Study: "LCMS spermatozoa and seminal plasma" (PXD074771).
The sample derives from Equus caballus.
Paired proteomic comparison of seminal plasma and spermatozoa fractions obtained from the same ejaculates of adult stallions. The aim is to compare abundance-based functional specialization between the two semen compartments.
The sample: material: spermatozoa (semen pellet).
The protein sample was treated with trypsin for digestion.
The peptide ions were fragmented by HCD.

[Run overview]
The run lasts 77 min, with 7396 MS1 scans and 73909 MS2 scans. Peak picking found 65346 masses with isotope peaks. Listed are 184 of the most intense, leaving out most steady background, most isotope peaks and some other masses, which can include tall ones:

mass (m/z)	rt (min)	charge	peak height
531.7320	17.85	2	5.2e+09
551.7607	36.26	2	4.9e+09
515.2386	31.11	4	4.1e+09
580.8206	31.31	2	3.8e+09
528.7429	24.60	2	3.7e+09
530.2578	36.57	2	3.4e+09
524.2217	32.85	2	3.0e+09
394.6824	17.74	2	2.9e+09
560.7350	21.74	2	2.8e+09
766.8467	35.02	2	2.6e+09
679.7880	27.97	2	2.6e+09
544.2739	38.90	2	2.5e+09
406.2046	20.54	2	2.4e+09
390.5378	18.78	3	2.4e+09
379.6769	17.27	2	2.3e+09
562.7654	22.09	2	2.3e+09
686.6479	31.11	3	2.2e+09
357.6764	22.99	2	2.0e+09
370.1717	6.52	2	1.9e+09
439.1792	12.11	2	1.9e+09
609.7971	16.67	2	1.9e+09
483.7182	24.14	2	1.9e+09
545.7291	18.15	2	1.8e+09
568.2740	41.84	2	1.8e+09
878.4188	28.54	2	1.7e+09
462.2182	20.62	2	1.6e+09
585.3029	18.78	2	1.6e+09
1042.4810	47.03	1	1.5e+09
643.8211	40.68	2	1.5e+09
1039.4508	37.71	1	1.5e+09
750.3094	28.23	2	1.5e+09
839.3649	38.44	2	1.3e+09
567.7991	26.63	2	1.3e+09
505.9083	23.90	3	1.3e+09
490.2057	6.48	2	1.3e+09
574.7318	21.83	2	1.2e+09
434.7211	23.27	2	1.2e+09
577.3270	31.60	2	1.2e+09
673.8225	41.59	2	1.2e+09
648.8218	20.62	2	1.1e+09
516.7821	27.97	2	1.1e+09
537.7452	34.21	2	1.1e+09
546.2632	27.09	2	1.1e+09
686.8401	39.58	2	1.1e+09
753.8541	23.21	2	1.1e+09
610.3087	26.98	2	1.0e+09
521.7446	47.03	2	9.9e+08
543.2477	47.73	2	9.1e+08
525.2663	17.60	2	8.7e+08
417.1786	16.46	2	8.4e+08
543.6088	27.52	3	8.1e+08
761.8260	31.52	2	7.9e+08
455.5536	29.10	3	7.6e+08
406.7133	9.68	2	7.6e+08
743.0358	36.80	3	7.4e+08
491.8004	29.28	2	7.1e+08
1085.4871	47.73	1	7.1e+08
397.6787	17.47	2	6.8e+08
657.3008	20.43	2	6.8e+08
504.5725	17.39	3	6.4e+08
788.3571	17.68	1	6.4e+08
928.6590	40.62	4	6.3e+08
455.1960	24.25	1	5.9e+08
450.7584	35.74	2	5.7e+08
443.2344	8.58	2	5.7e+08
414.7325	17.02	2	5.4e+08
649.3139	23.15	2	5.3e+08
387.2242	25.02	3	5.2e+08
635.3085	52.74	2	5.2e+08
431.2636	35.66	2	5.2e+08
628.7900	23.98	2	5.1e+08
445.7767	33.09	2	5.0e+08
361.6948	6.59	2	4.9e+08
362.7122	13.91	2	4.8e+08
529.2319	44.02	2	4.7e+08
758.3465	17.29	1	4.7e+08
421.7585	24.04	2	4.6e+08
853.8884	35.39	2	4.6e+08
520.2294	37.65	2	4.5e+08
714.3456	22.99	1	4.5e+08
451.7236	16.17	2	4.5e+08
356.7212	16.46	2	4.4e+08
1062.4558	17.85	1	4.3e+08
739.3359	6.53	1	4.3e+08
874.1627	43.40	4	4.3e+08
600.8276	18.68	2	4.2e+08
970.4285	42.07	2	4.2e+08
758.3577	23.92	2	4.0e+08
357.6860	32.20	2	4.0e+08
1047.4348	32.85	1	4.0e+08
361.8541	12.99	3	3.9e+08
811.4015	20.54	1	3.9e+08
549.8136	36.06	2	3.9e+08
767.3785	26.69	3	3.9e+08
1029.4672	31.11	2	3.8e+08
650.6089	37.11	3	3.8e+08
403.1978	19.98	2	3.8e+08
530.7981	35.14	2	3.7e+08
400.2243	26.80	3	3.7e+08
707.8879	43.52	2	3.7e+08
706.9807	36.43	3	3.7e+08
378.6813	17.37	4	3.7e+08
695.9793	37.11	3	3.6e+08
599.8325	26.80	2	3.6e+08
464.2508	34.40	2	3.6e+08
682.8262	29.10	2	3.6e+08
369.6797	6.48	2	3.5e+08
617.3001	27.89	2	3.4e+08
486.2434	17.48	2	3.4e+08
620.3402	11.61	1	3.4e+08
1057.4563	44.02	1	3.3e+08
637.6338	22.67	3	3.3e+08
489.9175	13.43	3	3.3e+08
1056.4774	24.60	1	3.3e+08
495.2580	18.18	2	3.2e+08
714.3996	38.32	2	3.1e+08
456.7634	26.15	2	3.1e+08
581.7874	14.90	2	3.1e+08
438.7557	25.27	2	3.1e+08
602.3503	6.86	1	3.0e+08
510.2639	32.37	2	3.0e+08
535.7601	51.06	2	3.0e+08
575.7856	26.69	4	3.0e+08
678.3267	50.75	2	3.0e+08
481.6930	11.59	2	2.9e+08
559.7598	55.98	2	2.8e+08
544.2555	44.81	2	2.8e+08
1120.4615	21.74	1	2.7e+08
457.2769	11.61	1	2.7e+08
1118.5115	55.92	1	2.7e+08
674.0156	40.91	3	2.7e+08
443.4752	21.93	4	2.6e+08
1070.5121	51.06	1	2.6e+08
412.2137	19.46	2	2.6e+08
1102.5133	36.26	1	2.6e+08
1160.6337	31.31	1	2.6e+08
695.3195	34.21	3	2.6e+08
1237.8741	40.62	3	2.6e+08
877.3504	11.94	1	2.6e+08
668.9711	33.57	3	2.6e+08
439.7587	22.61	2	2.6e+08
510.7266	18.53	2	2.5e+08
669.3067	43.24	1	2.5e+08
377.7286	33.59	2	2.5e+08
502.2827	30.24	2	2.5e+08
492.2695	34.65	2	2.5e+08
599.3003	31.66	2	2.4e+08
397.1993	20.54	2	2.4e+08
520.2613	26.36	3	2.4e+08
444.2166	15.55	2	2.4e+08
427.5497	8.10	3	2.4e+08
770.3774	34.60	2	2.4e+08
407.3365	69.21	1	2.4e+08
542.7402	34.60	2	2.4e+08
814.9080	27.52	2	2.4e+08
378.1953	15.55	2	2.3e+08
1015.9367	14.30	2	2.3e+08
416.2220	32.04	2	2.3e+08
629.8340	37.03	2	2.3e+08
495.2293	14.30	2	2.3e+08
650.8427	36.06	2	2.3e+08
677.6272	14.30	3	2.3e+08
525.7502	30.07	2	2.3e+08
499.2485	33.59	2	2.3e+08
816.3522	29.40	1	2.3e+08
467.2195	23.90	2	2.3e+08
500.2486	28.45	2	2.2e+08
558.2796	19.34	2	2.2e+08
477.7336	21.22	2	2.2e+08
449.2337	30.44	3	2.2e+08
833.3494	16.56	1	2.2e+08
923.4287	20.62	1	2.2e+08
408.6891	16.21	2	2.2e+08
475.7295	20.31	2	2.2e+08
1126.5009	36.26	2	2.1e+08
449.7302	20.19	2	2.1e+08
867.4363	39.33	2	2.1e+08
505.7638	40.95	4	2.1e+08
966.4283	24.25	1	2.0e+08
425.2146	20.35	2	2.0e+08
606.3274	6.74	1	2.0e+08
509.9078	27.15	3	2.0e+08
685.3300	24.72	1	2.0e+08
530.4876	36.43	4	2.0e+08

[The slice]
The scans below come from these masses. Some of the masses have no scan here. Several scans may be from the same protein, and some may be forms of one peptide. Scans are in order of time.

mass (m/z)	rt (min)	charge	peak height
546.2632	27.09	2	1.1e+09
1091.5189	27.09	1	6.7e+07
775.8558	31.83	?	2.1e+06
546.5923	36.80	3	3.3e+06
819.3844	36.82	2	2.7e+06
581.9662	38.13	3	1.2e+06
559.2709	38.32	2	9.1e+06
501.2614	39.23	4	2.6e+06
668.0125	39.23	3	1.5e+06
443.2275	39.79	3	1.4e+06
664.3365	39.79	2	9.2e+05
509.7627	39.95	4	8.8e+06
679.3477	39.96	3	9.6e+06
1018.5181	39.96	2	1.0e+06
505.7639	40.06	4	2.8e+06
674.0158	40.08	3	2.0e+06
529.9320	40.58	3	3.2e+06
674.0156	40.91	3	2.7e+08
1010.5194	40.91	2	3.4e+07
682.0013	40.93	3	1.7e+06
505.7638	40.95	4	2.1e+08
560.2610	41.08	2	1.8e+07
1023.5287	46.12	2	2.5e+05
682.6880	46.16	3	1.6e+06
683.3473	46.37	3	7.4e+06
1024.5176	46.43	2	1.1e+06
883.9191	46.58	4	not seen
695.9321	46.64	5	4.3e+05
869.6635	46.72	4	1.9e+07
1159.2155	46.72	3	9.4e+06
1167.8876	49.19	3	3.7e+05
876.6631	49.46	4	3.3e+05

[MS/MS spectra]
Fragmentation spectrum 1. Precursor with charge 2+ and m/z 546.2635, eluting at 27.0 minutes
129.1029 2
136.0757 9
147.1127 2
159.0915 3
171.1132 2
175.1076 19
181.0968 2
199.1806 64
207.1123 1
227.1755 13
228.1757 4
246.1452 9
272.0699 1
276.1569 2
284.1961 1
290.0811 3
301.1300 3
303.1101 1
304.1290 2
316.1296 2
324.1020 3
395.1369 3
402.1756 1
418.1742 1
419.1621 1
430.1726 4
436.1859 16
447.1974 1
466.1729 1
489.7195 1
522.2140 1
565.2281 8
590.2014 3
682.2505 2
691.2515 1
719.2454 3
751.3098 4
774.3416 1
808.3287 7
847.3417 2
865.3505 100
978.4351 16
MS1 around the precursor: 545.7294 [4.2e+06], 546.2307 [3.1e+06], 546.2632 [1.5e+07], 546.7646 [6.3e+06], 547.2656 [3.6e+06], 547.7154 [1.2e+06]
Marked peaks: [(147.1127, "y1"), (276.1569, "y2"), (436.1859, "y3"), (565.2281, "y4"), (751.3098, "y5"), (808.3287, "y6"), (865.3505, "y7"), (978.4351, "y8"), (489.7195, "y8^2+"), (227.1755, "b2"), (284.1961, "b3"), (129.1029, "y1-18"), (418.1742, "y3-18"), (419.1621, "y3-17"), (847.3417, "y7-18"), (199.1806, "a2"), (171.1132, "internal IG"), (272.0699, "internal EC[Carbamidomethyl]-18"), (290.0811, "internal EC[Carbamidomethyl]"), (301.1300, "internal GGW"), (316.1296, "internal WE"), (430.1726, "internal GGWE"), (159.0915, "imm. W")]
What it could be:
1. IIGGWEC[Carbamidomethyl]EK, probability 0.99
Source protein: Kallikrein-1E2 (KLK1E2, Q6H321)

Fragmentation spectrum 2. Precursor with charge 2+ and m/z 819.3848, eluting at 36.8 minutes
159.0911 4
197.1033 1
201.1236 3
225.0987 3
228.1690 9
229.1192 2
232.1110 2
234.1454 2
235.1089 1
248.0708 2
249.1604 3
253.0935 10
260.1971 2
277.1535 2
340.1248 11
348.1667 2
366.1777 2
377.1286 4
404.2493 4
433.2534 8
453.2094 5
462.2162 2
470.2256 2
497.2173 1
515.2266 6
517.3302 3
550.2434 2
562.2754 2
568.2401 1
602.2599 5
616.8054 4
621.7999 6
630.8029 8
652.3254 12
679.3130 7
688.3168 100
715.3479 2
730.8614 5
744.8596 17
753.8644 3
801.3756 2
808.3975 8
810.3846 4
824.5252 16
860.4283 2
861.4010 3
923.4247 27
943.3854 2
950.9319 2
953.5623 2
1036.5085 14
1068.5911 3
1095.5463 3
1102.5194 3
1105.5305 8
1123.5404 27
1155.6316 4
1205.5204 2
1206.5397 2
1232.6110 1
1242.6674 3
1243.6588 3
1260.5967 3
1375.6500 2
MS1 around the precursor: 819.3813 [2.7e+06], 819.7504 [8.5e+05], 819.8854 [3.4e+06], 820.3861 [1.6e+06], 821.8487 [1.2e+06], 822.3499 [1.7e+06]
Marked peaks: [(515.2266, "y4"), (602.2599, "y5"), (715.3479, "y6"), (1205.5204, "y10"), (277.1535, "b2"), (433.2534, "b3"), (808.3975, "b6"), (923.4247, "b7"), (462.2162, "b7^2+"), (1036.5085, "b8"), (1123.5404, "b9"), (562.2754, "b9^2+"), (1260.5967, "b10"), (630.8029, "b10^2+"), (688.3168, "b11^2+"), (744.8596, "b12^2+"), (497.2173, "y4-18"), (453.2094, "b7-18^2+"), (1105.5305, "b9-18"), (621.7999, "b10-18^2+"), (679.3130, "b11-18^2+"), (249.1604, "a2"), (1095.5463, "a9"), (1232.6110, "a10"), (810.3846, "prec-18^2+"), (197.1033, "internal SH-28"), (201.1236, "internal IS"), (225.0987, "internal SH"), (229.1192, "internal DI"), (253.0935, "internal HD"), (340.1248, "internal SHD"), (366.1777, "internal HDL")]
What it could be:
1. YLRPYDDISHDLM, probability 0.99
Source protein: Kallikrein-1E2 (KLK1E2, Q6H321)

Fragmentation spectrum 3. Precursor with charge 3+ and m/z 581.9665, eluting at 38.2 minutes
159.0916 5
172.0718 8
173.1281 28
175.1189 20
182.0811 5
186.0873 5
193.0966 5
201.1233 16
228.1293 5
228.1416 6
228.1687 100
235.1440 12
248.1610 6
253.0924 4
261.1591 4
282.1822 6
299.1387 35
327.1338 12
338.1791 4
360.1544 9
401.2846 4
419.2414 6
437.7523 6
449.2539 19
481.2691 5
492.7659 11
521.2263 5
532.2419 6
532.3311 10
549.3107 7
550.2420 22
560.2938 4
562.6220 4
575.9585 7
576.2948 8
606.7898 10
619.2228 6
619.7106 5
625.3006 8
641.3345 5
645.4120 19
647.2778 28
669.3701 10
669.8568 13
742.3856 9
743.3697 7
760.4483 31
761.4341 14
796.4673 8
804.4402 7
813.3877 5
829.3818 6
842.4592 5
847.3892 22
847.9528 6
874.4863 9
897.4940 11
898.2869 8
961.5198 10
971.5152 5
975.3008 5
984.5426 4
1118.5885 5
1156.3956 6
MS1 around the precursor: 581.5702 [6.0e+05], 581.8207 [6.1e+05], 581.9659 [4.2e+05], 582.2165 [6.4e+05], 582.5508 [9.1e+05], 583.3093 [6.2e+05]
Marked peaks: [(175.1189, "y1"), (401.2846, "y3"), (532.3311, "y4"), (645.4120, "y5"), (760.4483, "y6"), (897.4940, "y7"), (449.2539, "y7^2+"), (984.5426, "y8"), (492.7659, "y8^2+"), (549.3107, "y9^2+"), (532.2419, "b4"), (647.2778, "b5"), (847.3892, "b7"), (550.2420, "b9^2+"), (606.7898, "b10^2+"), (829.3818, "b7-18"), (575.9585, "prec-18^3+"), (576.2948, "prec-17^3+")]
What it could be:
1. RPYDDISHDLMLLR, probability 0.99
Source protein: Kallikrein-1E2 (KLK1E2, Q6H321)

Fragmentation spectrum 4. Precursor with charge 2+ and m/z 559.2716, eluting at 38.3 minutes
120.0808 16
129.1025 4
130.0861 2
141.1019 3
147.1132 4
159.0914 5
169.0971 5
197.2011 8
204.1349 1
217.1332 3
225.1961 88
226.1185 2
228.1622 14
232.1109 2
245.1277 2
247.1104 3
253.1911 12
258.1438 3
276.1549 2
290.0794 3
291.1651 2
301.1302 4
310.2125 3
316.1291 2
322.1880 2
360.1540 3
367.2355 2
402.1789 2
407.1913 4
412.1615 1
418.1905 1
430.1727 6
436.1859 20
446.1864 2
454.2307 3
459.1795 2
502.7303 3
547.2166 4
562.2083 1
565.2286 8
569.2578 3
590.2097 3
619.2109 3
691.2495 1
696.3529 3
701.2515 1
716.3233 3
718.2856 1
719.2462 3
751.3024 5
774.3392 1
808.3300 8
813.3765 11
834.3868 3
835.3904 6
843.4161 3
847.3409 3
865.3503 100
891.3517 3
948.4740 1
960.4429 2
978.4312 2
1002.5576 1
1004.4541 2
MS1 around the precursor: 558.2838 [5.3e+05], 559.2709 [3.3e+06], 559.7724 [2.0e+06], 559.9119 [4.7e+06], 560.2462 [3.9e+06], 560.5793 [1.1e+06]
Relative to scan 1, the neutral mass is about 26.02 Da heavier. Shared peaks include scan 1's y1, y2, y3, y4, y5, y6, y7 and y8. Moved by the same mass: scan 1's b2 to 253.1911, b3 to 310.2125.
Marked peaks: [(147.1132, "y1"), (276.1549, "y2"), (436.1859, "y3"), (565.2286, "y4"), (751.3024, "y5"), (808.3300, "y6"), (865.3503, "y7"), (978.4312, "y8"), (253.1911, "b2"), (310.2125, "b3"), (367.2355, "b4"), (129.1025, "y1-18"), (130.0861, "y1-17"), (258.1438, "y2-18"), (547.2166, "y4-18"), (847.3409, "y7-18"), (225.1961, "a2"), (290.0794, "internal EC[Carbamidomethyl]"), (301.1302, "internal GGW"), (316.1291, "internal WE"), (430.1727, "internal GGWE"), (159.0914, "imm. W")]
What it could be:
1. [Delta:H(2)C(2)]-IIGGWEC[Carbamidomethyl]EK, probability 0.65
2. other, probability 0.35
Source protein: Kallikrein-1E2 (KLK1E2, Q6H321), if the peptide is right

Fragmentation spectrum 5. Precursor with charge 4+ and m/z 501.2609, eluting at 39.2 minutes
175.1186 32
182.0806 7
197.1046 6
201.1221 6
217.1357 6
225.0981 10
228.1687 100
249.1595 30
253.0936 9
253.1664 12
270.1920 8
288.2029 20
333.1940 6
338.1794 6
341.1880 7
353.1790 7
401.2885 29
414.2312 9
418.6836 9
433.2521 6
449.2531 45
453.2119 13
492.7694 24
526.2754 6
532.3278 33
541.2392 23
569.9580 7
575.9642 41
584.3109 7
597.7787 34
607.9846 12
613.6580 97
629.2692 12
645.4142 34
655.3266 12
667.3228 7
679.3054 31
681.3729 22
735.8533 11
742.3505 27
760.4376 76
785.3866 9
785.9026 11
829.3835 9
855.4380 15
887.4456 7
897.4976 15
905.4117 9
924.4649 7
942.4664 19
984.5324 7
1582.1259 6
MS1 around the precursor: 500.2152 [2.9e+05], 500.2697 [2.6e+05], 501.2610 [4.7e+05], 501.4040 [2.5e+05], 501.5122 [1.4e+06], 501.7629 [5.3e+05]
Marked peaks: [(175.1186, "y1"), (288.2029, "y2"), (401.2885, "y3"), (532.3278, "y4"), (645.4142, "y5"), (760.4376, "y6"), (897.4976, "y7"), (449.2531, "y7^2+"), (984.5324, "y8"), (492.7694, "y8^2+"), (655.3266, "y11^2+"), (785.3866, "y13^2+"), (575.9642, "y14^3+"), (613.6580, "y15^3+"), (433.2521, "b3"), (217.1357, "b3^2+"), (905.4117, "b7"), (453.2119, "b7^2+"), (679.3054, "b11^2+"), (735.8533, "b12^2+"), (270.1920, "y2-18"), (338.1794, "b5-18^2+"), (249.1595, "a2"), (197.1046, "internal SH-28"), (201.1221, "internal IS"), (225.0981, "internal SH"), (253.0936, "internal HD")]
What it could be:
1. YLRPYD[Dehydrated]DISHDLMLLR, probability 0.45
2. YLRPYDD[Dehydrated]ISHDLMLLR, probability 0.45
Same sequence; the site is what is uncertain.
Source protein: Kallikrein-1E2 (KLK1E2, Q6H321)

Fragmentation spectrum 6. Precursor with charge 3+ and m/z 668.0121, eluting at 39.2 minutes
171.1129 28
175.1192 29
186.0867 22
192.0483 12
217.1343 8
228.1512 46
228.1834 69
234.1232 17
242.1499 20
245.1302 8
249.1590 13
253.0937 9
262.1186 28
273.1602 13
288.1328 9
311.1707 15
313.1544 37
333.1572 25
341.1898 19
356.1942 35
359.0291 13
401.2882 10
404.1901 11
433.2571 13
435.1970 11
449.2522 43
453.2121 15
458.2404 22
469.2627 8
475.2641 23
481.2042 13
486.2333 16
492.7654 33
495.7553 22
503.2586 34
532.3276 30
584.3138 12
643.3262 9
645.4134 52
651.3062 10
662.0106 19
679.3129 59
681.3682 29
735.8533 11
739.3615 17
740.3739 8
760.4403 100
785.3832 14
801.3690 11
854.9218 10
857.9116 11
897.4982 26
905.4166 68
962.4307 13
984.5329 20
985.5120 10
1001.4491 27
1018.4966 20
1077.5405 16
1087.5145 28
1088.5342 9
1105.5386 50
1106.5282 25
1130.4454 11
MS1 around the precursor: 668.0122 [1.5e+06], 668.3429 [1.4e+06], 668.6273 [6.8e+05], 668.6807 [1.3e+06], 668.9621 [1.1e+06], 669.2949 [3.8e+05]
Marked peaks: [(175.1192, "y1"), (401.2882, "y3"), (532.3276, "y4"), (645.4134, "y5"), (760.4403, "y6"), (897.4982, "y7"), (449.2522, "y7^2+"), (984.5329, "y8"), (492.7654, "y8^2+"), (785.3832, "y13^2+"), (433.2571, "b3"), (217.1343, "b3^2+"), (905.4166, "b7"), (453.2121, "b7^2+"), (1018.4966, "b8"), (1105.5386, "b9"), (679.3129, "b11^2+"), (735.8533, "b12^2+"), (801.3690, "b13^2+"), (857.9116, "b14^2+"), (854.9218, "y14-17^2+"), (1087.5145, "b9-18"), (249.1590, "a2"), (1077.5405, "a9"), (662.0106, "prec-18^3+"), (245.1302, "internal LM"), (253.0937, "internal HD")]
What it could be:
1. YLRPYD[Dehydrated]DISHDLMLLR, probability 0.45
2. YLRPYDD[Dehydrated]ISHDLMLLR, probability 0.45
Same sequence; the site is what is uncertain.
Source protein: Kallikrein-1E2 (KLK1E2, Q6H321)

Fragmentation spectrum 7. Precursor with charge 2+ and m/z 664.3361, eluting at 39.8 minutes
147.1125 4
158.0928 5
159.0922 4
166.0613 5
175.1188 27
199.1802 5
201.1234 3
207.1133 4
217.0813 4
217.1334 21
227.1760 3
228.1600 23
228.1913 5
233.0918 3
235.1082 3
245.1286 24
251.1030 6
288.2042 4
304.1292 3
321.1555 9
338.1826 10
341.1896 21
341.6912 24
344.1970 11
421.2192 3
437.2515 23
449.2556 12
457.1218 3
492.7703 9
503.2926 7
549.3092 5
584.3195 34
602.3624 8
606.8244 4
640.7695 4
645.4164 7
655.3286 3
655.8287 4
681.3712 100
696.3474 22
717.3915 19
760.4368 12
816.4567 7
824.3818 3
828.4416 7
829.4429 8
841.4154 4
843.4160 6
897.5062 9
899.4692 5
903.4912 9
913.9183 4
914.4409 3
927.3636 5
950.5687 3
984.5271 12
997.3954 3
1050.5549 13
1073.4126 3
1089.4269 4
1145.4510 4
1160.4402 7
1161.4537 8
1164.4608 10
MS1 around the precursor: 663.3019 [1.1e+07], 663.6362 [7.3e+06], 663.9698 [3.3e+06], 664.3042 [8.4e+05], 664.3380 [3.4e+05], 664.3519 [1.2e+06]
Against scan 3, the neutral mass is about 416.22 Da lighter. Recurring here: that scan's y1, y5, y6, y7, y7^2+, y8, y8^2+ and y9^2+.
Marked peaks: [(175.1188, "y1"), (288.2042, "y2"), (645.4164, "y5"), (760.4368, "y6"), (897.5062, "y7"), (449.2556, "y7^2+"), (984.5271, "y8"), (492.7703, "y8^2+"), (549.3092, "y9^2+"), (606.8244, "y10^2+"), (158.0928, "y1-17"), (655.3286, "prec-18^2+"), (655.8287, "prec-17^2+")]
What it could be:
1. DDISHDLMLLR, probability 0.99
Source protein: Kallikrein-1E2 (KLK1E2, Q6H321)

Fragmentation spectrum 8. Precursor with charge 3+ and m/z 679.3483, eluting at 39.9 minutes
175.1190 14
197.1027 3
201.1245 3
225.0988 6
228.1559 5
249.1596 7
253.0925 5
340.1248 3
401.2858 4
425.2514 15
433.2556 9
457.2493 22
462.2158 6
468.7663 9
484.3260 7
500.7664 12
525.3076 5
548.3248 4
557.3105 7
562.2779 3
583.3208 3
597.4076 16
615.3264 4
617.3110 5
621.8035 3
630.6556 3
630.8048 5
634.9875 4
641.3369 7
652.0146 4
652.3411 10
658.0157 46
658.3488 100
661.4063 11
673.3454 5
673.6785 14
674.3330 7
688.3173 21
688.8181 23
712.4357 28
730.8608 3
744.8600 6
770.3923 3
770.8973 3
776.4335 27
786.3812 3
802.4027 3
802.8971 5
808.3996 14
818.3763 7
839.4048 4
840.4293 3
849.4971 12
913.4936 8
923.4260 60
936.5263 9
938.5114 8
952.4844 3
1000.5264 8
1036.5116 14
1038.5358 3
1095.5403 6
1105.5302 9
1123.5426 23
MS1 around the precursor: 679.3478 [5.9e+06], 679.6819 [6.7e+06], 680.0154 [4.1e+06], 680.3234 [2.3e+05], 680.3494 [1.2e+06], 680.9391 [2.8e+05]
Relative to scan 2, this peptide measures about 398.27 Da heavier. The peaks in common include scan 2's b7, b7^2+, b8, b9, b9^2+, b10^2+, b11^2+ and b12^2+. Moved by the same mass: scan 2's y4 to 913.4936 (y7 here), y5 to 1000.5264 (y8 here).
Marked peaks: [(175.1190, "y1"), (401.2858, "y3"), (548.3248, "y4"), (661.4063, "y5"), (776.4335, "y6"), (913.4936, "y7"), (457.2493, "y7^2+"), (1000.5264, "y8"), (500.7664, "y8^2+"), (557.3105, "y9^2+"), (433.2556, "b3"), (808.3996, "b6"), (923.4260, "b7"), (462.2158, "b7^2+"), (1036.5116, "b8"), (1123.5426, "b9"), (562.2779, "b9^2+"), (630.8048, "b10^2+"), (688.3173, "b11^2+"), (744.8600, "b12^2+"), (818.3763, "b13^2+"), (484.3260, "y4-64"), (597.4076, "y5-64"), (712.4357, "y6-64"), (849.4971, "y7-64"), (425.2514, "y7-64^2+"), (936.5263, "y8-64"), (468.7663, "y8-64^2+"), (525.3076, "y9-64^2+"), (1105.5302, "b9-18"), (621.8035, "b10-18^2+"), (249.1596, "a2"), (1095.5403, "a9"), (658.0157, "prec-64^3+"), (673.3454, "prec-18^3+"), (673.6785, "prec-17^3+"), (197.1027, "internal SH-28"), (201.1245, "internal IS"), (225.0988, "internal SH"), (253.0925, "internal HD"), (340.1248, "internal SHD"), (658.3488, "prec-64^3+ isotope"), (688.8181, "b11^2+ isotope")]
What it could be:
1. YLRPYDDISHDLM[Oxidation]LLR, probability 0.99
Source protein: Kallikrein-1E2 (KLK1E2, Q6H321)
Looks chimeric with: HTWETALLFPTVPSQGPR (3+), giving y6 641.3369, b7 839.4048, y9 938.5114, b8 952.4844

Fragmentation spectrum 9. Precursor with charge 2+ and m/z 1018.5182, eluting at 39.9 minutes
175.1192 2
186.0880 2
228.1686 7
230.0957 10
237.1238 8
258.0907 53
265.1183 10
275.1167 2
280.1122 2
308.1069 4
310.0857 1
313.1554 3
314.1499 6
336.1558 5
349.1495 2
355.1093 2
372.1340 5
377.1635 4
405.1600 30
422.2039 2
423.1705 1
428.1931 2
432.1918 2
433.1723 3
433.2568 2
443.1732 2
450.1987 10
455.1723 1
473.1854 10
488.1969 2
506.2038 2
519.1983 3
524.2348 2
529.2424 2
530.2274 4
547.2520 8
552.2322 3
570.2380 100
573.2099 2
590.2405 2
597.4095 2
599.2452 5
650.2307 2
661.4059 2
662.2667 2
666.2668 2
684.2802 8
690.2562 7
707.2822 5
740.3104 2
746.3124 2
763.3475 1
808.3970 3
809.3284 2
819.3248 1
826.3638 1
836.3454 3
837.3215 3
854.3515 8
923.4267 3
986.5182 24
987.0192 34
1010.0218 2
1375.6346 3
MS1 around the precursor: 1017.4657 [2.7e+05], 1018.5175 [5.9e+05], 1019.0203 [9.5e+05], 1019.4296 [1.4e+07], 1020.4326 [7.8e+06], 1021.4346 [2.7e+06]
The same neutral mass as scan 8, at another charge and at about the same time. Shared peaks include scan 8's b3, b6, b7, y1 and y5.
Marked peaks: [(175.1192, "y1"), (661.4059, "y5"), (433.2568, "b3"), (808.3970, "b6"), (923.4267, "b7"), (1375.6346, "b11"), (597.4095, "y5-64"), (986.5182, "prec-64^2+"), (987.0192, "prec-64^2+ isotope")]
What it could be:
1. YLRPYDDISHDLM[Oxidation]LLR, probability 0.90
Source protein: Kallikrein-1E2 (KLK1E2, Q6H321)

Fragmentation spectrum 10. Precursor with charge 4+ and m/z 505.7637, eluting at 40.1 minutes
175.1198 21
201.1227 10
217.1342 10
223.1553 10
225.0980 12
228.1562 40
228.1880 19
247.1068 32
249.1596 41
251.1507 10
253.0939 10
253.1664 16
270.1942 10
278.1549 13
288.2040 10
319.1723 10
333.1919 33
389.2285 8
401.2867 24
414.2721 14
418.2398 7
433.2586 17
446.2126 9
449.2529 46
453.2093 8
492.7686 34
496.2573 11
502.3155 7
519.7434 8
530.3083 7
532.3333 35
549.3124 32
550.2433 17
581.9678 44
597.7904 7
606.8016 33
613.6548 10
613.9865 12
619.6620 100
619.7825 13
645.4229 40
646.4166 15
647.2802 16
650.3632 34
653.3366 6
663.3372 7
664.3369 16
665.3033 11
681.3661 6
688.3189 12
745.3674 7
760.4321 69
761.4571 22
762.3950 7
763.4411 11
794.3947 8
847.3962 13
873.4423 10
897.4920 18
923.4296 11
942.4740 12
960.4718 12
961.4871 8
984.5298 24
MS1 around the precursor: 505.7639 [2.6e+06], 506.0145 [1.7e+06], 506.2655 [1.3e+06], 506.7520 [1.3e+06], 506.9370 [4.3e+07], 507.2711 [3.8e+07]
Compared with scan 9, the neutral mass is about 16.00 Da lighter. Recurring here: scan 9's b3, b7 and y1. Moved by the same mass: that scan's y5 to 645.4229.
Marked peaks: [(175.1198, "y1"), (288.2040, "y2"), (401.2867, "y3"), (532.3333, "y4"), (645.4229, "y5"), (760.4321, "y6"), (897.4920, "y7"), (449.2529, "y7^2+"), (984.5298, "y8"), (492.7686, "y8^2+"), (549.3124, "y9^2+"), (664.3369, "y11^2+"), (794.3947, "y13^2+"), (581.9678, "y14^3+"), (619.6620, "y15^3+"), (433.2586, "b3"), (217.1342, "b3^2+"), (530.3083, "b4"), (923.4296, "b7"), (688.3189, "b11^2+"), (270.1942, "y2-18"), (453.2093, "b7-18^2+"), (249.1596, "a2"), (502.3155, "a4"), (201.1227, "internal IS"), (225.0980, "internal SH"), (253.0939, "internal HD")]
What it could be:
1. YLRPYDDISHDLMLLR, probability 0.99
Source protein: Kallikrein-1E2 (KLK1E2, Q6H321)

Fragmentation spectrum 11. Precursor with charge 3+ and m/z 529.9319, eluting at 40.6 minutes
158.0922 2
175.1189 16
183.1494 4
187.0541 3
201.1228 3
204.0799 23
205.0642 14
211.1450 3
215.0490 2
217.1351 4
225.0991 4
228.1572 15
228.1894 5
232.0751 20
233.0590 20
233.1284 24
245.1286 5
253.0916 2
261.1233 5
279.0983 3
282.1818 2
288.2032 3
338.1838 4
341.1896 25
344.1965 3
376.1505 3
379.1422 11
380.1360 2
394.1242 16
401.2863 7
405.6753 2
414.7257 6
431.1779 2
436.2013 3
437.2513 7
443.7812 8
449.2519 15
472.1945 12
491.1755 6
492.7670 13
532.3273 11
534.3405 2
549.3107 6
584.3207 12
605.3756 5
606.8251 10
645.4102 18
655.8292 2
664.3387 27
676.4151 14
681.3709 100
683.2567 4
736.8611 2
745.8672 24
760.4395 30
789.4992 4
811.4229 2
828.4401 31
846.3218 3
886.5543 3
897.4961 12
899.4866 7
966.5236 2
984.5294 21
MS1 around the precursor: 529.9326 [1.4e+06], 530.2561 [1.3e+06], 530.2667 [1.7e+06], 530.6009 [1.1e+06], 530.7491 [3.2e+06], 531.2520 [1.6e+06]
Compared with scan 3, this peptide measures about 156.10 Da lighter. Recurring here: that scan's y4, y5, y6, y7, y7^2+, y8, y8^2+ and y9^2+. Moved by the same mass, divided by the ion's charge: scan 3's b5 to 491.1755 (b4 here), b9^2+ to 472.1945 (b8^2+ here).
Marked peaks: [(175.1189, "y1"), (288.2032, "y2"), (401.2863, "y3"), (532.3273, "y4"), (645.4102, "y5"), (760.4395, "y6"), (897.4961, "y7"), (449.2519, "y7^2+"), (984.5294, "y8"), (492.7670, "y8^2+"), (549.3107, "y9^2+"), (606.8251, "y10^2+"), (664.3387, "y11^2+"), (745.8672, "y12^2+"), (261.1233, "b2"), (376.1505, "b3"), (491.1755, "b4"), (472.1945, "b8^2+"), (158.0922, "y1-17"), (966.5236, "y8-18"), (655.8292, "y11-17^2+"), (736.8611, "y12-18^2+"), (405.6753, "b7-18^2+"), (233.1284, "a2"), (201.1228, "internal IS"), (225.0991, "internal SH"), (253.0916, "internal HD"), (279.0983, "internal YD"), (338.1838, "internal ISH"), (394.1242, "internal YDD"), (431.1779, "internal DDIS")]
What it could be:
1. PYDDISHDLMLLR, probability 0.99
Source protein: Kallikrein-1E2 (KLK1E2, Q6H321)

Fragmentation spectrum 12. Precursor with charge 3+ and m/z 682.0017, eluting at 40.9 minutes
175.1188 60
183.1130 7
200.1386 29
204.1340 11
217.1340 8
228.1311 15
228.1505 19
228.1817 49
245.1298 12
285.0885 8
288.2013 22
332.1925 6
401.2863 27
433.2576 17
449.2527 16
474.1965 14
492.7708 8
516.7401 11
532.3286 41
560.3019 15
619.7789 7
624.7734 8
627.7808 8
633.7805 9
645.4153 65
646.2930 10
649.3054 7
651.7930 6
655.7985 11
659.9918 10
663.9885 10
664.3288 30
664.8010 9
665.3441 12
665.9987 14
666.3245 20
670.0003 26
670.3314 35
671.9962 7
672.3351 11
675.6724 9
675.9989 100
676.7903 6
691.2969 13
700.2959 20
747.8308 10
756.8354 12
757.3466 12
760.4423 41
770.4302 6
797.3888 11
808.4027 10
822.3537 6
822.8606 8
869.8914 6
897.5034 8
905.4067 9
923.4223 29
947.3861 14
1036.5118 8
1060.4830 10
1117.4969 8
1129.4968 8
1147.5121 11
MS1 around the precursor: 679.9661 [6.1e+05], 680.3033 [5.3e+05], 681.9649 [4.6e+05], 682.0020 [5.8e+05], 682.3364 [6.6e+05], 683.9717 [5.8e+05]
Relative to scan 10, this peptide measures about 23.96 Da heavier. The peaks in common include scan 10's y2, y3, y4, y5, y6, y7, y7^2+ and y8^2+. Moved by the same mass, divided by the ion's charge: that scan's b7 to 947.3861, b11^2+ to 700.2959.
Marked peaks: [(175.1188, "y1"), (288.2013, "y2"), (401.2863, "y3"), (532.3286, "y4"), (645.4153, "y5"), (760.4423, "y6"), (897.5034, "y7"), (449.2527, "y7^2+"), (492.7708, "y8^2+"), (433.2576, "b3"), (217.1340, "b3^2+"), (808.4027, "b6"), (947.3861, "b7"), (474.1965, "b7^2+"), (1060.4830, "b8"), (1147.5121, "b9"), (700.2959, "b11^2+"), (756.8354, "b12^2+"), (822.3537, "b13^2+"), (1129.4968, "b9-18"), (633.7805, "b10-18^2+"), (691.2969, "b11-18^2+"), (747.8308, "b12-18^2+"), (869.8914, "b14-18^2+"), (675.9989, "prec-18^3+"), (822.8606, "b13^2+ isotope")]
What it could be:
1. YLRPYDDISHDLMLLR + an aluminium ion in place of three protons (+23.958 Da) (site open), probability 0.90
Source protein: Kallikrein-1E2 (KLK1E2, Q6H321)

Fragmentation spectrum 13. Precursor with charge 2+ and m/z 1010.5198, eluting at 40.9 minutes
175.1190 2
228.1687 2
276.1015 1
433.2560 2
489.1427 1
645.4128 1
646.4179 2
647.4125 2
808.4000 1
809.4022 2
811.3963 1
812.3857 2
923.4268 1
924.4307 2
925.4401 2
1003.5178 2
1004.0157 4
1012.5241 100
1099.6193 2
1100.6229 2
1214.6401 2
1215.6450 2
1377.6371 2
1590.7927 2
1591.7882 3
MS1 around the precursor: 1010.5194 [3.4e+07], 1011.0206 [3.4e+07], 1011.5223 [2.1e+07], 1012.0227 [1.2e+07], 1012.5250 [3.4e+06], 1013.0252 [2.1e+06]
Same neutral mass as scan 10, in a different charge state. The peaks in common include scan 10's b3, b7, y1 and y5.
Marked peaks: [(175.1190, "y1"), (645.4128, "y5"), (433.2560, "b3"), (808.4000, "b6"), (923.4268, "b7")]
What it could be:
1. YLRPYDDISHDLMLLR, probability 0.90
Source protein: Kallikrein-1E2 (KLK1E2, Q6H321)

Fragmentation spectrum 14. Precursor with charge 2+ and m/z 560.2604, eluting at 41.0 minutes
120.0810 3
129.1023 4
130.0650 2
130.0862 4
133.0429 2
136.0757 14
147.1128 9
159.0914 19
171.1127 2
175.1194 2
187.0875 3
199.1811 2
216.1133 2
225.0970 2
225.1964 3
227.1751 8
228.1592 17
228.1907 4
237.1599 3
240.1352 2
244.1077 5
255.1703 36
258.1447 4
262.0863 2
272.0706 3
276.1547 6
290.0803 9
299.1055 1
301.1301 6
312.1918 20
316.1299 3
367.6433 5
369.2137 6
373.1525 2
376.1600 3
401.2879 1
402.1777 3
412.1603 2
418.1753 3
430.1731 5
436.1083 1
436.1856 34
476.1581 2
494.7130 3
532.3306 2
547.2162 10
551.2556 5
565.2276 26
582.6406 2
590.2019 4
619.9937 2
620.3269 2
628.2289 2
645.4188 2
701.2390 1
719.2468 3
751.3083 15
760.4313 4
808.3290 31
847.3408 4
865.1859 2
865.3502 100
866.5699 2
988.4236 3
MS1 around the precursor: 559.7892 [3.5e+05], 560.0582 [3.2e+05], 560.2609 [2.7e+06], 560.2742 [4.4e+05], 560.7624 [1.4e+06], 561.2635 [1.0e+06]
Compared with scan 1, this peptide measures about 27.99 Da heavier. The peaks in common include scan 1's y1, y2, y3, y4, y5, y6 and y7. Moved by the same mass: scan 1's b2 to 255.1703, b3 to 312.1918.
Marked peaks: [(147.1128, "y1"), (276.1547, "y2"), (436.1856, "y3"), (565.2276, "y4"), (751.3083, "y5"), (376.1600, "y5^2+"), (808.3290, "y6"), (865.3502, "y7"), (255.1703, "b2"), (312.1918, "b3"), (369.2137, "b4"), (129.1023, "y1-18"), (130.0862, "y1-17"), (258.1447, "y2-18"), (418.1753, "y3-18"), (547.2162, "y4-18"), (367.6433, "y5-17^2+"), (847.3408, "y7-18"), (237.1599, "b2-18"), (227.1751, "a2"), (551.2556, "prec-18^2+"), (171.1127, "internal IG"), (216.1133, "internal GW-28"), (244.1077, "internal GW"), (262.0863, "internal EC[Carbamidomethyl]-28"), (272.0706, "internal EC[Carbamidomethyl]-18"), (290.0803, "internal EC[Carbamidomethyl]"), (301.1301, "internal GGW"), (316.1299, "internal WE"), (373.1525, "internal GWE"), (430.1731, "internal GGWE"), (476.1581, "internal WEC[Carbamidomethyl]"), (133.0429, "imm. C(cam)"), (159.0914, "imm. W")]
What it could be:
1. [Formyl]-IIGGWEC[Carbamidomethyl]EK, probability 0.80
2. other, probability 0.20
Source protein: Kallikrein-1E2 (KLK1E2, Q6H321), if the peptide is right

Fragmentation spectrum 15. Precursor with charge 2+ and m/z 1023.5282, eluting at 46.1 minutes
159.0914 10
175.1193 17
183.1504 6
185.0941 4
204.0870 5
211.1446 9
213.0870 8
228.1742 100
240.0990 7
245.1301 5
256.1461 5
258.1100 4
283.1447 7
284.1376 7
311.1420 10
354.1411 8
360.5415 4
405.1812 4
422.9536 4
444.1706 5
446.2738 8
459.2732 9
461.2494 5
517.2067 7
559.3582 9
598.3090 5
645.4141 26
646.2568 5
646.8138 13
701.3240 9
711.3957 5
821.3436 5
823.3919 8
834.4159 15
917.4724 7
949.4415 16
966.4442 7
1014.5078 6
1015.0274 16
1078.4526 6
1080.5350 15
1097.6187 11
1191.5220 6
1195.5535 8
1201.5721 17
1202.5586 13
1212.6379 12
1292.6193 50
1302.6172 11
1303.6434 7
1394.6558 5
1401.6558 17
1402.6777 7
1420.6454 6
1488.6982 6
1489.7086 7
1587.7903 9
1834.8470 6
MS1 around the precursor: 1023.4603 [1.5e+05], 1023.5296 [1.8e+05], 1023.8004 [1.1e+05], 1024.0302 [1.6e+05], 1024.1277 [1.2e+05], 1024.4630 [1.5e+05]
Marked peaks: [(175.1193, "y1"), (645.4141, "y5"), (1097.6187, "y9"), (1212.6379, "y10"), (1587.7903, "y13"), (459.2732, "b3"), (834.4159, "b6"), (949.4415, "b7"), (1401.6558, "b11"), (701.3240, "b11^2+"), (823.3919, "b13^2+"), (598.3090, "y10-17^2+"), (1015.0274, "prec-17^2+")]
What it could be:
1. [Delta:H(2)C(2)]-YLRPYDDISHDLMLLR, probability 0.30
2. other, probability 0.70
Source protein: Kallikrein-1E2 (KLK1E2, Q6H321), if the peptide is right

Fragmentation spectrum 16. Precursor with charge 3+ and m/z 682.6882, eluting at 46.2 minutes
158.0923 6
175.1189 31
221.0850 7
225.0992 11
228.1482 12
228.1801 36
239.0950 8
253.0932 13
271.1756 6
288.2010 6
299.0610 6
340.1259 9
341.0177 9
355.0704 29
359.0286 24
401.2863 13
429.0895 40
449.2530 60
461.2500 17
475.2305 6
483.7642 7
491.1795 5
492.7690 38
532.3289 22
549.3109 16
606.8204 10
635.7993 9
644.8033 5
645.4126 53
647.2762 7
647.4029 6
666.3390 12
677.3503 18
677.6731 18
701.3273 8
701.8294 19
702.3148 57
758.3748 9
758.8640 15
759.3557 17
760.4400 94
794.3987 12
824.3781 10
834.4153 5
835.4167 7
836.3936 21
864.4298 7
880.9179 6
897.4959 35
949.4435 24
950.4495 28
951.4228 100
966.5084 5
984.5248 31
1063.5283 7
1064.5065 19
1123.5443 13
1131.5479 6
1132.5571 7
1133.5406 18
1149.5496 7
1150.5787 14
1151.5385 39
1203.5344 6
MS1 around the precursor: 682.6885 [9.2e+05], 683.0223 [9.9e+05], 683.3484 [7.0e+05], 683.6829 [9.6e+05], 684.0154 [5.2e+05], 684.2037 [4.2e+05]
Relative to scan 10, the neutral mass is about 26.02 Da heavier. Shared peaks include that scan's y5, y6, y7, y7^2+, y8, y8^2+, y9^2+ and y13^2+. Moved by the same mass, divided by the ion's charge: that scan's b7 to 949.4435, b11^2+ to 701.3273.
Marked peaks: [(175.1189, "y1"), (288.2010, "y2"), (401.2863, "y3"), (532.3289, "y4"), (645.4126, "y5"), (760.4400, "y6"), (897.4959, "y7"), (449.2530, "y7^2+"), (984.5248, "y8"), (492.7690, "y8^2+"), (549.3109, "y9^2+"), (606.8204, "y10^2+"), (794.3987, "y13^2+"), (834.4153, "b6"), (949.4435, "b7"), (475.2305, "b7^2+"), (1149.5496, "b9"), (701.3273, "b11^2+"), (158.0923, "y1-17"), (271.1756, "y2-17"), (483.7642, "y8-18^2+"), (1131.5479, "b9-18"), (225.0992, "internal SH"), (253.0932, "internal HD"), (340.1259, "internal SHD"), (491.1795, "internal PYDD"), (950.4495, "b7 isotope"), (1132.5571, "b9-18 isotope")]
What it could be:
1. [Delta:H(2)C(2)]-YLRPYDDISHDLMLLR, probability 0.70
2. other, probability 0.30
Source protein: Kallikrein-1E2 (KLK1E2, Q6H321), if the peptide is right

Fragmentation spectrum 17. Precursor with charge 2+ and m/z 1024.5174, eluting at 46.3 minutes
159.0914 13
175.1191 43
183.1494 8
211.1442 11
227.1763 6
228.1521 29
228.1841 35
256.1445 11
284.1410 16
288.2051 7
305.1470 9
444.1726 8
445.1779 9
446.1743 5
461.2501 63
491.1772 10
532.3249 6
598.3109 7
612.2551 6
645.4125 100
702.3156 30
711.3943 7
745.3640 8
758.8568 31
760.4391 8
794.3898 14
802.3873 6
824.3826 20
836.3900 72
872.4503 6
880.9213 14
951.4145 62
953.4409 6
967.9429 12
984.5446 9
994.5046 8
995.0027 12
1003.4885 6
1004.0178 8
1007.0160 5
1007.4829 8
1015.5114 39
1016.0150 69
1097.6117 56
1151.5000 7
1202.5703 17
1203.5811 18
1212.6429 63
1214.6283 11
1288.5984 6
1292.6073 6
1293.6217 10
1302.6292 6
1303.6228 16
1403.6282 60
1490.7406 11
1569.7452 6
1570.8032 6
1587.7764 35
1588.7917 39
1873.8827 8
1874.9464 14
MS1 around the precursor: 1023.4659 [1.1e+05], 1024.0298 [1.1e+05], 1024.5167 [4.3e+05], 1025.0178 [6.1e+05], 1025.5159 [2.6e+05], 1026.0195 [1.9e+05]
Against scan 10, the neutral mass is about 27.99 Da heavier. The peaks in common include scan 10's y1, y2, y4, y5, y6, y8 and y13^2+. Moved by the same mass, divided by the ion's charge: scan 10's b3 to 461.2501, b7 to 951.4145, b11^2+ to 702.3156.
Marked peaks: [(175.1191, "y1"), (288.2051, "y2"), (532.3249, "y4"), (645.4125, "y5"), (760.4391, "y6"), (984.5446, "y8"), (1097.6117, "y9"), (1212.6429, "y10"), (1490.7406, "y12"), (1587.7764, "y13"), (794.3898, "y13^2+"), (872.4503, "y14^2+"), (305.1470, "b2"), (461.2501, "b3"), (836.3900, "b6"), (951.4145, "b7"), (1288.5984, "b10"), (1403.6282, "b11"), (702.3156, "b11^2+"), (758.8568, "b12^2+"), (824.3826, "b13^2+"), (880.9213, "b14^2+"), (1873.8827, "b15"), (598.3109, "y10-17^2+"), (1569.7452, "y13-18"), (1015.5114, "prec-18^2+"), (1016.0150, "prec-17^2+"), (227.1763, "internal LL"), (491.1772, "internal PYDD"), (1588.7917, "y13 isotope")]
What it could be:
1. [Formyl]-YLRPYDDISHDLMLLR, probability 0.85
2. other, probability 0.15
Source protein: Kallikrein-1E2 (KLK1E2, Q6H321)

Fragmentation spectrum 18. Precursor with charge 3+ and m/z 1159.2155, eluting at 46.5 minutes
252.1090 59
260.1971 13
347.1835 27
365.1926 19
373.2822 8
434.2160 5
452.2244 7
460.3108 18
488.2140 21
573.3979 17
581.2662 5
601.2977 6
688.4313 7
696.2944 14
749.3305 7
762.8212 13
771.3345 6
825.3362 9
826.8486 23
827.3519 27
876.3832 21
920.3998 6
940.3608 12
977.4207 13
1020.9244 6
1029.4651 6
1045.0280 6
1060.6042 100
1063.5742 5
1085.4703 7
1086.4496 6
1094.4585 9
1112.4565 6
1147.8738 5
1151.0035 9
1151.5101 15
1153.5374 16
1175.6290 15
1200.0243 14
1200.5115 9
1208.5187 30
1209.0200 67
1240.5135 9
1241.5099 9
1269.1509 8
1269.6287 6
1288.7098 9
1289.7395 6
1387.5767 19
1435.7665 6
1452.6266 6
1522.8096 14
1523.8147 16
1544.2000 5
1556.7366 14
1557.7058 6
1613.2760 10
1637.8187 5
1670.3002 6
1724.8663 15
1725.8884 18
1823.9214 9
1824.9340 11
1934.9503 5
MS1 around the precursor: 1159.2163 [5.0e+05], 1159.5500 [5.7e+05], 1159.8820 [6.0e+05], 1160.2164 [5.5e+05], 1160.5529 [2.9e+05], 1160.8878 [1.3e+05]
Marked peaks: [(260.1971, "y2"), (373.2822, "y3"), (460.3108, "y4"), (573.3979, "y5"), (688.4313, "y6"), (1060.6042, "y9"), (1175.6290, "y10"), (1288.7098, "y11"), (1435.7665, "y12"), (1522.8096, "y13"), (1637.8187, "y14"), (1724.8663, "y15"), (1823.9214, "y16"), (1045.0280, "y18^2+"), (252.1090, "b2"), (365.1926, "b3"), (452.2244, "b4"), (581.2662, "b5"), (696.2944, "b6"), (825.3362, "b7"), (940.3608, "b8"), (1112.4565, "b10"), (1240.5135, "b11"), (1387.5767, "b12"), (762.8212, "b13^2+"), (826.8486, "b14^2+"), (876.3832, "b15^2+"), (977.4207, "b17^2+"), (1020.9244, "b18^2+"), (1094.4585, "b19^2+"), (1151.0035, "b20^2+"), (1208.5187, "b21^2+"), (1934.9503, "y17-17"), (347.1835, "b3-18"), (434.2160, "b4-18"), (1085.4703, "b19-18^2+"), (1153.5374, "prec-17^3+"), (488.2140, "internal DPQF"), (601.2977, "internal PQFDL"), (827.3519, "b14^2+ isotope"), (1151.5101, "b20^2+ isotope"), (1209.0200, "b21^2+ isotope"), (1241.5099, "b11 isotope"), (1523.8147, "y13 isotope"), (1824.9340, "y16 isotope")]
What it could be:
1. HNLSEDEDTAQFHQVSDSFLDPQFDLSLLK, probability 0.99
Source protein: Kallikrein-1E2 (KLK1E2, Q6H321)

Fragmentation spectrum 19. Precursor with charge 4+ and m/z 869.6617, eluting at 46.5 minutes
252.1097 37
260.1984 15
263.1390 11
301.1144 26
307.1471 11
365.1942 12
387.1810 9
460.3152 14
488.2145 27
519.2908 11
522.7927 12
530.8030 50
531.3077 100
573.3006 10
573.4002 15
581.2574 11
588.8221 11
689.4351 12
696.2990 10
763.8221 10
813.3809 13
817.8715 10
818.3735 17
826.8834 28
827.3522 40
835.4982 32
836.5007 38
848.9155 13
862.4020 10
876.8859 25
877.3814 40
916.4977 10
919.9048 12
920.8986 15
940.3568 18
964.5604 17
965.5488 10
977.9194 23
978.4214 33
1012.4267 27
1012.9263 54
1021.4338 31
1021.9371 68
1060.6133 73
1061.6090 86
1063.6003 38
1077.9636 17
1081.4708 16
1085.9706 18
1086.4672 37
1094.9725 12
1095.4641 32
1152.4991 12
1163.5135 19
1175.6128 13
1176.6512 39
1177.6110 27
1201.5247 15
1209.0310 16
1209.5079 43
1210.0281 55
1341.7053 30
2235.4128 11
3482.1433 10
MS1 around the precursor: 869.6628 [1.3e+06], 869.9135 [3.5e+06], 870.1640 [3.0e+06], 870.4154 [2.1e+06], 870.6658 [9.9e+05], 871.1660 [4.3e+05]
The same neutral mass as scan 18, in a different charge state and at about the same time. Recurring here: scan 18's b2, b3, b6, b8, y2, y4, y5 and y9.
Marked peaks: [(260.1984, "y2"), (460.3152, "y4"), (573.4002, "y5"), (835.4982, "y7"), (1060.6133, "y9"), (530.8030, "y9^2+"), (252.1097, "b2"), (365.1942, "b3"), (696.2990, "b6"), (940.3568, "b8"), (919.9048, "b16^2+"), (1012.4267, "b18-17^2+"), (1085.9706, "b19-17^2+"), (488.2145, "internal DPQF"), (1012.9263, "b18-17^2+ isotope"), (1061.6090, "y9 isotope"), (1086.4672, "b19-17^2+ isotope")]
What it could be:
1. HNLSEDEDTAQFHQVSDSFLDPQFDLSLLK, probability 0.90
Source protein: Kallikrein-1E2 (KLK1E2, Q6H321)

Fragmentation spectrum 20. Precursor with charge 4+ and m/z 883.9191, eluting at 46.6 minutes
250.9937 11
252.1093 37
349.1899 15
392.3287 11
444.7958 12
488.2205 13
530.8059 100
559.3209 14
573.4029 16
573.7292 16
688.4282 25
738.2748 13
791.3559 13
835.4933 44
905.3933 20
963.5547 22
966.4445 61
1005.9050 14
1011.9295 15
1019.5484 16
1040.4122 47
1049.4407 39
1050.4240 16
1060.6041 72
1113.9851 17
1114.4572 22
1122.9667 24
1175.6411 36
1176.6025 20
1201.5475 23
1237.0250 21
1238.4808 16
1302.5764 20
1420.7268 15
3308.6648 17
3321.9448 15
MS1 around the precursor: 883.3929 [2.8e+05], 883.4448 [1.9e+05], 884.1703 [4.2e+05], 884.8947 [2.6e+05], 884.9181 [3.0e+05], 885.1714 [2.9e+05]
Marked peaks: [(573.4029, "y5"), (688.4282, "y6"), (835.4933, "y7"), (963.5547, "y8"), (1060.6041, "y9"), (530.8059, "y9^2+"), (1175.6411, "y10"), (252.1093, "b2"), (1005.9050, "b17^2+"), (1049.4407, "b18^2+"), (1122.9667, "b19^2+"), (1237.0250, "b21^2+"), (1113.9851, "b19-18^2+"), (1114.4572, "b19-17^2+")]
What it could be:
1. HNLSEDEDTAQFH[Carbamidomethyl]QVSDSFLDPQFDLSLLK, probability 0.15
2. HNLSE[Carbamidomethyl]DEDTAQFHQVSDSFLDPQFDLSLLK, probability 0.05
3. HNLSEDE[Carbamidomethyl]DTAQFHQVSDSFLDPQFDLSLLK, probability 0.05
4. other, probability 0.75
Same sequence; the site is what is uncertain.
Source protein: Kallikrein-1E2 (KLK1E2, Q6H321), if the peptide is right

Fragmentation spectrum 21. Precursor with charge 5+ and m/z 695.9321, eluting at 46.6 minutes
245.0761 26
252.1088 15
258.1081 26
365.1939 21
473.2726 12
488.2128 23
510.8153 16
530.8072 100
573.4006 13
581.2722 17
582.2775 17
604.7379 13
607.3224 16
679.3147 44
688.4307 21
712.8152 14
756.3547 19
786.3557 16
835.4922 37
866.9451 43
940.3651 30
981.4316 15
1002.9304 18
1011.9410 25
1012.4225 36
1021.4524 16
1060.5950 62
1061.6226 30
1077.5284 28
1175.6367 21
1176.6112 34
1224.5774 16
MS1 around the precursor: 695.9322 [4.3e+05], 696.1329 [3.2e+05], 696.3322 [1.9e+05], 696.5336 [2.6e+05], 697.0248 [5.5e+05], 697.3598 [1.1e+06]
Same neutral mass as scan 18, at another charge and at about the same time. Shared peaks include scan 18's b2, b3, b5, b8, y5, y6, y9 and y10.
Marked peaks: [(573.4006, "y5"), (688.4307, "y6"), (835.4922, "y7"), (1060.5950, "y9"), (530.8072, "y9^2+"), (1175.6367, "y10"), (252.1088, "b2"), (365.1939, "b3"), (581.2722, "b5"), (940.3651, "b8"), (473.2726, "y8-18^2+"), (1011.9410, "b18-18^2+"), (1012.4225, "b18-17^2+"), (245.0761, "internal ED"), (488.2128, "internal DPQF")]
What it could be:
1. HNLSEDEDTAQFHQVSDSFLDPQFDLSLLK, probability 0.90
Source protein: Kallikrein-1E2 (KLK1E2, Q6H321)

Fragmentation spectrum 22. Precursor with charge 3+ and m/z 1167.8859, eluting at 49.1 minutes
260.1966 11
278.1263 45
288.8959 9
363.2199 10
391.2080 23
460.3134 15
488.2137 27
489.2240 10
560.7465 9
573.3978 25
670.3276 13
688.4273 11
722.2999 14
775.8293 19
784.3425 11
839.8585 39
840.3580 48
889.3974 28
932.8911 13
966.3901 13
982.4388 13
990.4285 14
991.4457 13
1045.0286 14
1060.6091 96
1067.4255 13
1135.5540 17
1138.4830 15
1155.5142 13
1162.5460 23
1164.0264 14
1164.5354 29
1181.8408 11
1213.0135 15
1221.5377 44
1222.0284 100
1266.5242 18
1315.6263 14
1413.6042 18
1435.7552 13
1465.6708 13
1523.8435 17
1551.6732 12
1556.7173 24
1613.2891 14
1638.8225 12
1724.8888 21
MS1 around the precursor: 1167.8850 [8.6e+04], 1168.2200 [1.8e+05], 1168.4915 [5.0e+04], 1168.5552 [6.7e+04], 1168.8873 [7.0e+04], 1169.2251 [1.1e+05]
Against scan 18, the neutral mass is about 26.01 Da heavier. Recurring here: scan 18's y2, y4, y5, y6, y9, y12, y15 and y18^2+. Moved by the same mass: that scan's b2 to 278.1263, b3 to 391.2080, b6 to 722.2999, b8 to 966.3901, b10 to 1138.4830.
Marked peaks: [(260.1966, "y2"), (460.3134, "y4"), (573.3978, "y5"), (688.4273, "y6"), (1060.6091, "y9"), (1435.7552, "y12"), (1724.8888, "y15"), (1045.0286, "y18^2+"), (278.1263, "b2"), (391.2080, "b3"), (722.2999, "b6"), (966.3901, "b8"), (1067.4255, "b9"), (1138.4830, "b10"), (1266.5242, "b11"), (1413.6042, "b12"), (775.8293, "b13^2+"), (839.8585, "b14^2+"), (889.3974, "b15^2+"), (932.8911, "b16^2+"), (990.4285, "b17^2+"), (1164.0264, "b20^2+"), (1221.5377, "b21^2+"), (1155.5142, "b20-17^2+"), (1213.0135, "b21-17^2+"), (363.2199, "a3"), (488.2137, "internal DPQF"), (840.3580, "b14^2+ isotope"), (1164.5354, "b20^2+ isotope")]
What it could be:
1. [Delta:H(2)C(2)]-HNLSEDEDTAQFHQVSDSFLDPQFDLSLLK, probability 0.65
2. other, probability 0.35
Source protein: Kallikrein-1E2 (KLK1E2, Q6H321), if the peptide is right

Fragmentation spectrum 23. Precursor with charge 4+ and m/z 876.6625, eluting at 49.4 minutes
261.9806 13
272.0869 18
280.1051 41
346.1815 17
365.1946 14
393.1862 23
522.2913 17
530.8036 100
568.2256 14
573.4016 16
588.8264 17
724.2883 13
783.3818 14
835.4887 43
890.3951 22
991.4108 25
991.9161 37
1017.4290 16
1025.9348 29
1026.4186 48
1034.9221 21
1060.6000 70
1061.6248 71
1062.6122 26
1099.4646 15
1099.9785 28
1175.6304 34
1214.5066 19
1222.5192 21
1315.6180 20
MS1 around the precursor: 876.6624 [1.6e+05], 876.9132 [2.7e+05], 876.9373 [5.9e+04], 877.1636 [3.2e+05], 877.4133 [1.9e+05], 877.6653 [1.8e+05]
Marked peaks: [(573.4016, "y5"), (835.4887, "y7"), (1060.6000, "y9"), (530.8036, "y9^2+"), (1175.6304, "y10"), (280.1051, "b2"), (393.1862, "b3"), (724.2883, "b6"), (890.3951, "b15^2+"), (991.4108, "b17^2+"), (1034.9221, "b18^2+"), (1222.5192, "b21^2+"), (522.2913, "y9-17^2+"), (1025.9348, "b18-18^2+"), (1026.4186, "b18-17^2+"), (1099.4646, "b19-18^2+"), (365.1946, "a3"), (991.9161, "b17^2+ isotope")]
What it could be:
1. [Formyl]-HNLSEDEDTAQFHQVSDSFLDPQFDLSLLK, probability 0.35
2. other, probability 0.65
Source protein: Kallikrein-1E2 (KLK1E2, Q6H321), if the peptide is right

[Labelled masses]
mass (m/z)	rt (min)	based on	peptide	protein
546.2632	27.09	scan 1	IIGGWEC[Carbamidomethyl]EK	KLK1E2
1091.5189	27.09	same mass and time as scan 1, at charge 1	IIGGWEC[Carbamidomethyl]EK	KLK1E2
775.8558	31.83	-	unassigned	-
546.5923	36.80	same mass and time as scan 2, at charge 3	YLRPYDDISHDLM	KLK1E2
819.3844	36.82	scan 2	YLRPYDDISHDLM	KLK1E2
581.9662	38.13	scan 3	RPYDDISHDLMLLR	KLK1E2
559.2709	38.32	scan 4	[Delta:H(2)C(2)]-IIGGWEC[Carbamidomethyl]EK (uncertain)	KLK1E2, if the peptide is right
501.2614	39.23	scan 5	YLRPYD[Dehydrated]DISHDLMLLR (site uncertain)	KLK1E2
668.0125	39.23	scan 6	YLRPYD[Dehydrated]DISHDLMLLR (site uncertain)	KLK1E2
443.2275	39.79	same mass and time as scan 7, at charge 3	DDISHDLMLLR	KLK1E2
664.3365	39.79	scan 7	DDISHDLMLLR	KLK1E2
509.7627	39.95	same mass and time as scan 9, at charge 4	YLRPYDDISHDLM[Oxidation]LLR	KLK1E2
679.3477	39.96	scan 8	YLRPYDDISHDLM[Oxidation]LLR	KLK1E2
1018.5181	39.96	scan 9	YLRPYDDISHDLM[Oxidation]LLR	KLK1E2
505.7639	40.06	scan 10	YLRPYDDISHDLMLLR	KLK1E2
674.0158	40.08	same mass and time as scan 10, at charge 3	YLRPYDDISHDLMLLR	KLK1E2
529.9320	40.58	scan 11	PYDDISHDLMLLR	KLK1E2
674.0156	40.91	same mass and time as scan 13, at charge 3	YLRPYDDISHDLMLLR	KLK1E2
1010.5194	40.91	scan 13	YLRPYDDISHDLMLLR	KLK1E2
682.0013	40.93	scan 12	YLRPYDDISHDLMLLR and an aluminium ion in place of three protons (+23.958 Da), position not fixed by the fragments	KLK1E2
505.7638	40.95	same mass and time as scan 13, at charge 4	YLRPYDDISHDLMLLR	KLK1E2
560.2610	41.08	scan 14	[Formyl]-IIGGWEC[Carbamidomethyl]EK (uncertain)	KLK1E2, if the peptide is right
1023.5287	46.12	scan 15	[Delta:H(2)C(2)]-YLRPYDDISHDLMLLR (only a guess)	KLK1E2, if the peptide is right
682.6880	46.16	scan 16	[Delta:H(2)C(2)]-YLRPYDDISHDLMLLR (uncertain)	KLK1E2, if the peptide is right
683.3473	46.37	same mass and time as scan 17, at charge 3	[Formyl]-YLRPYDDISHDLMLLR	KLK1E2
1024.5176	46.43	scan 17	[Formyl]-YLRPYDDISHDLMLLR	KLK1E2
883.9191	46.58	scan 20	HNLSEDEDTAQFH[Carbamidomethyl]QVSDSFLDPQFDLSLLK (only a guess)	KLK1E2, if the peptide is right
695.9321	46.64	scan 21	HNLSEDEDTAQFHQVSDSFLDPQFDLSLLK	KLK1E2
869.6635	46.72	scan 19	HNLSEDEDTAQFHQVSDSFLDPQFDLSLLK	KLK1E2
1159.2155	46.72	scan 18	HNLSEDEDTAQFHQVSDSFLDPQFDLSLLK	KLK1E2
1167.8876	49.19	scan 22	[Delta:H(2)C(2)]-HNLSEDEDTAQFHQVSDSFLDPQFDLSLLK (uncertain)	KLK1E2, if the peptide is right
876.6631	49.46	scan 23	[Formyl]-HNLSEDEDTAQFHQVSDSFLDPQFDLSLLK (only a guess)	KLK1E2, if the peptide is right

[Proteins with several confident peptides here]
- Scans 1, 2, 3, 5, 6, 7, 8, 9, 10, 11, 12, 13, 17, 18, 19 and 21: 7 peptides of Kallikrein-1E2 (KLK1E2, Q6H321). These scans cover residues 25-33, 78-107 and 110-125 of its 261 residues. Scans 4, 14, 15, 16, 20, 22 and 23 may belong here too.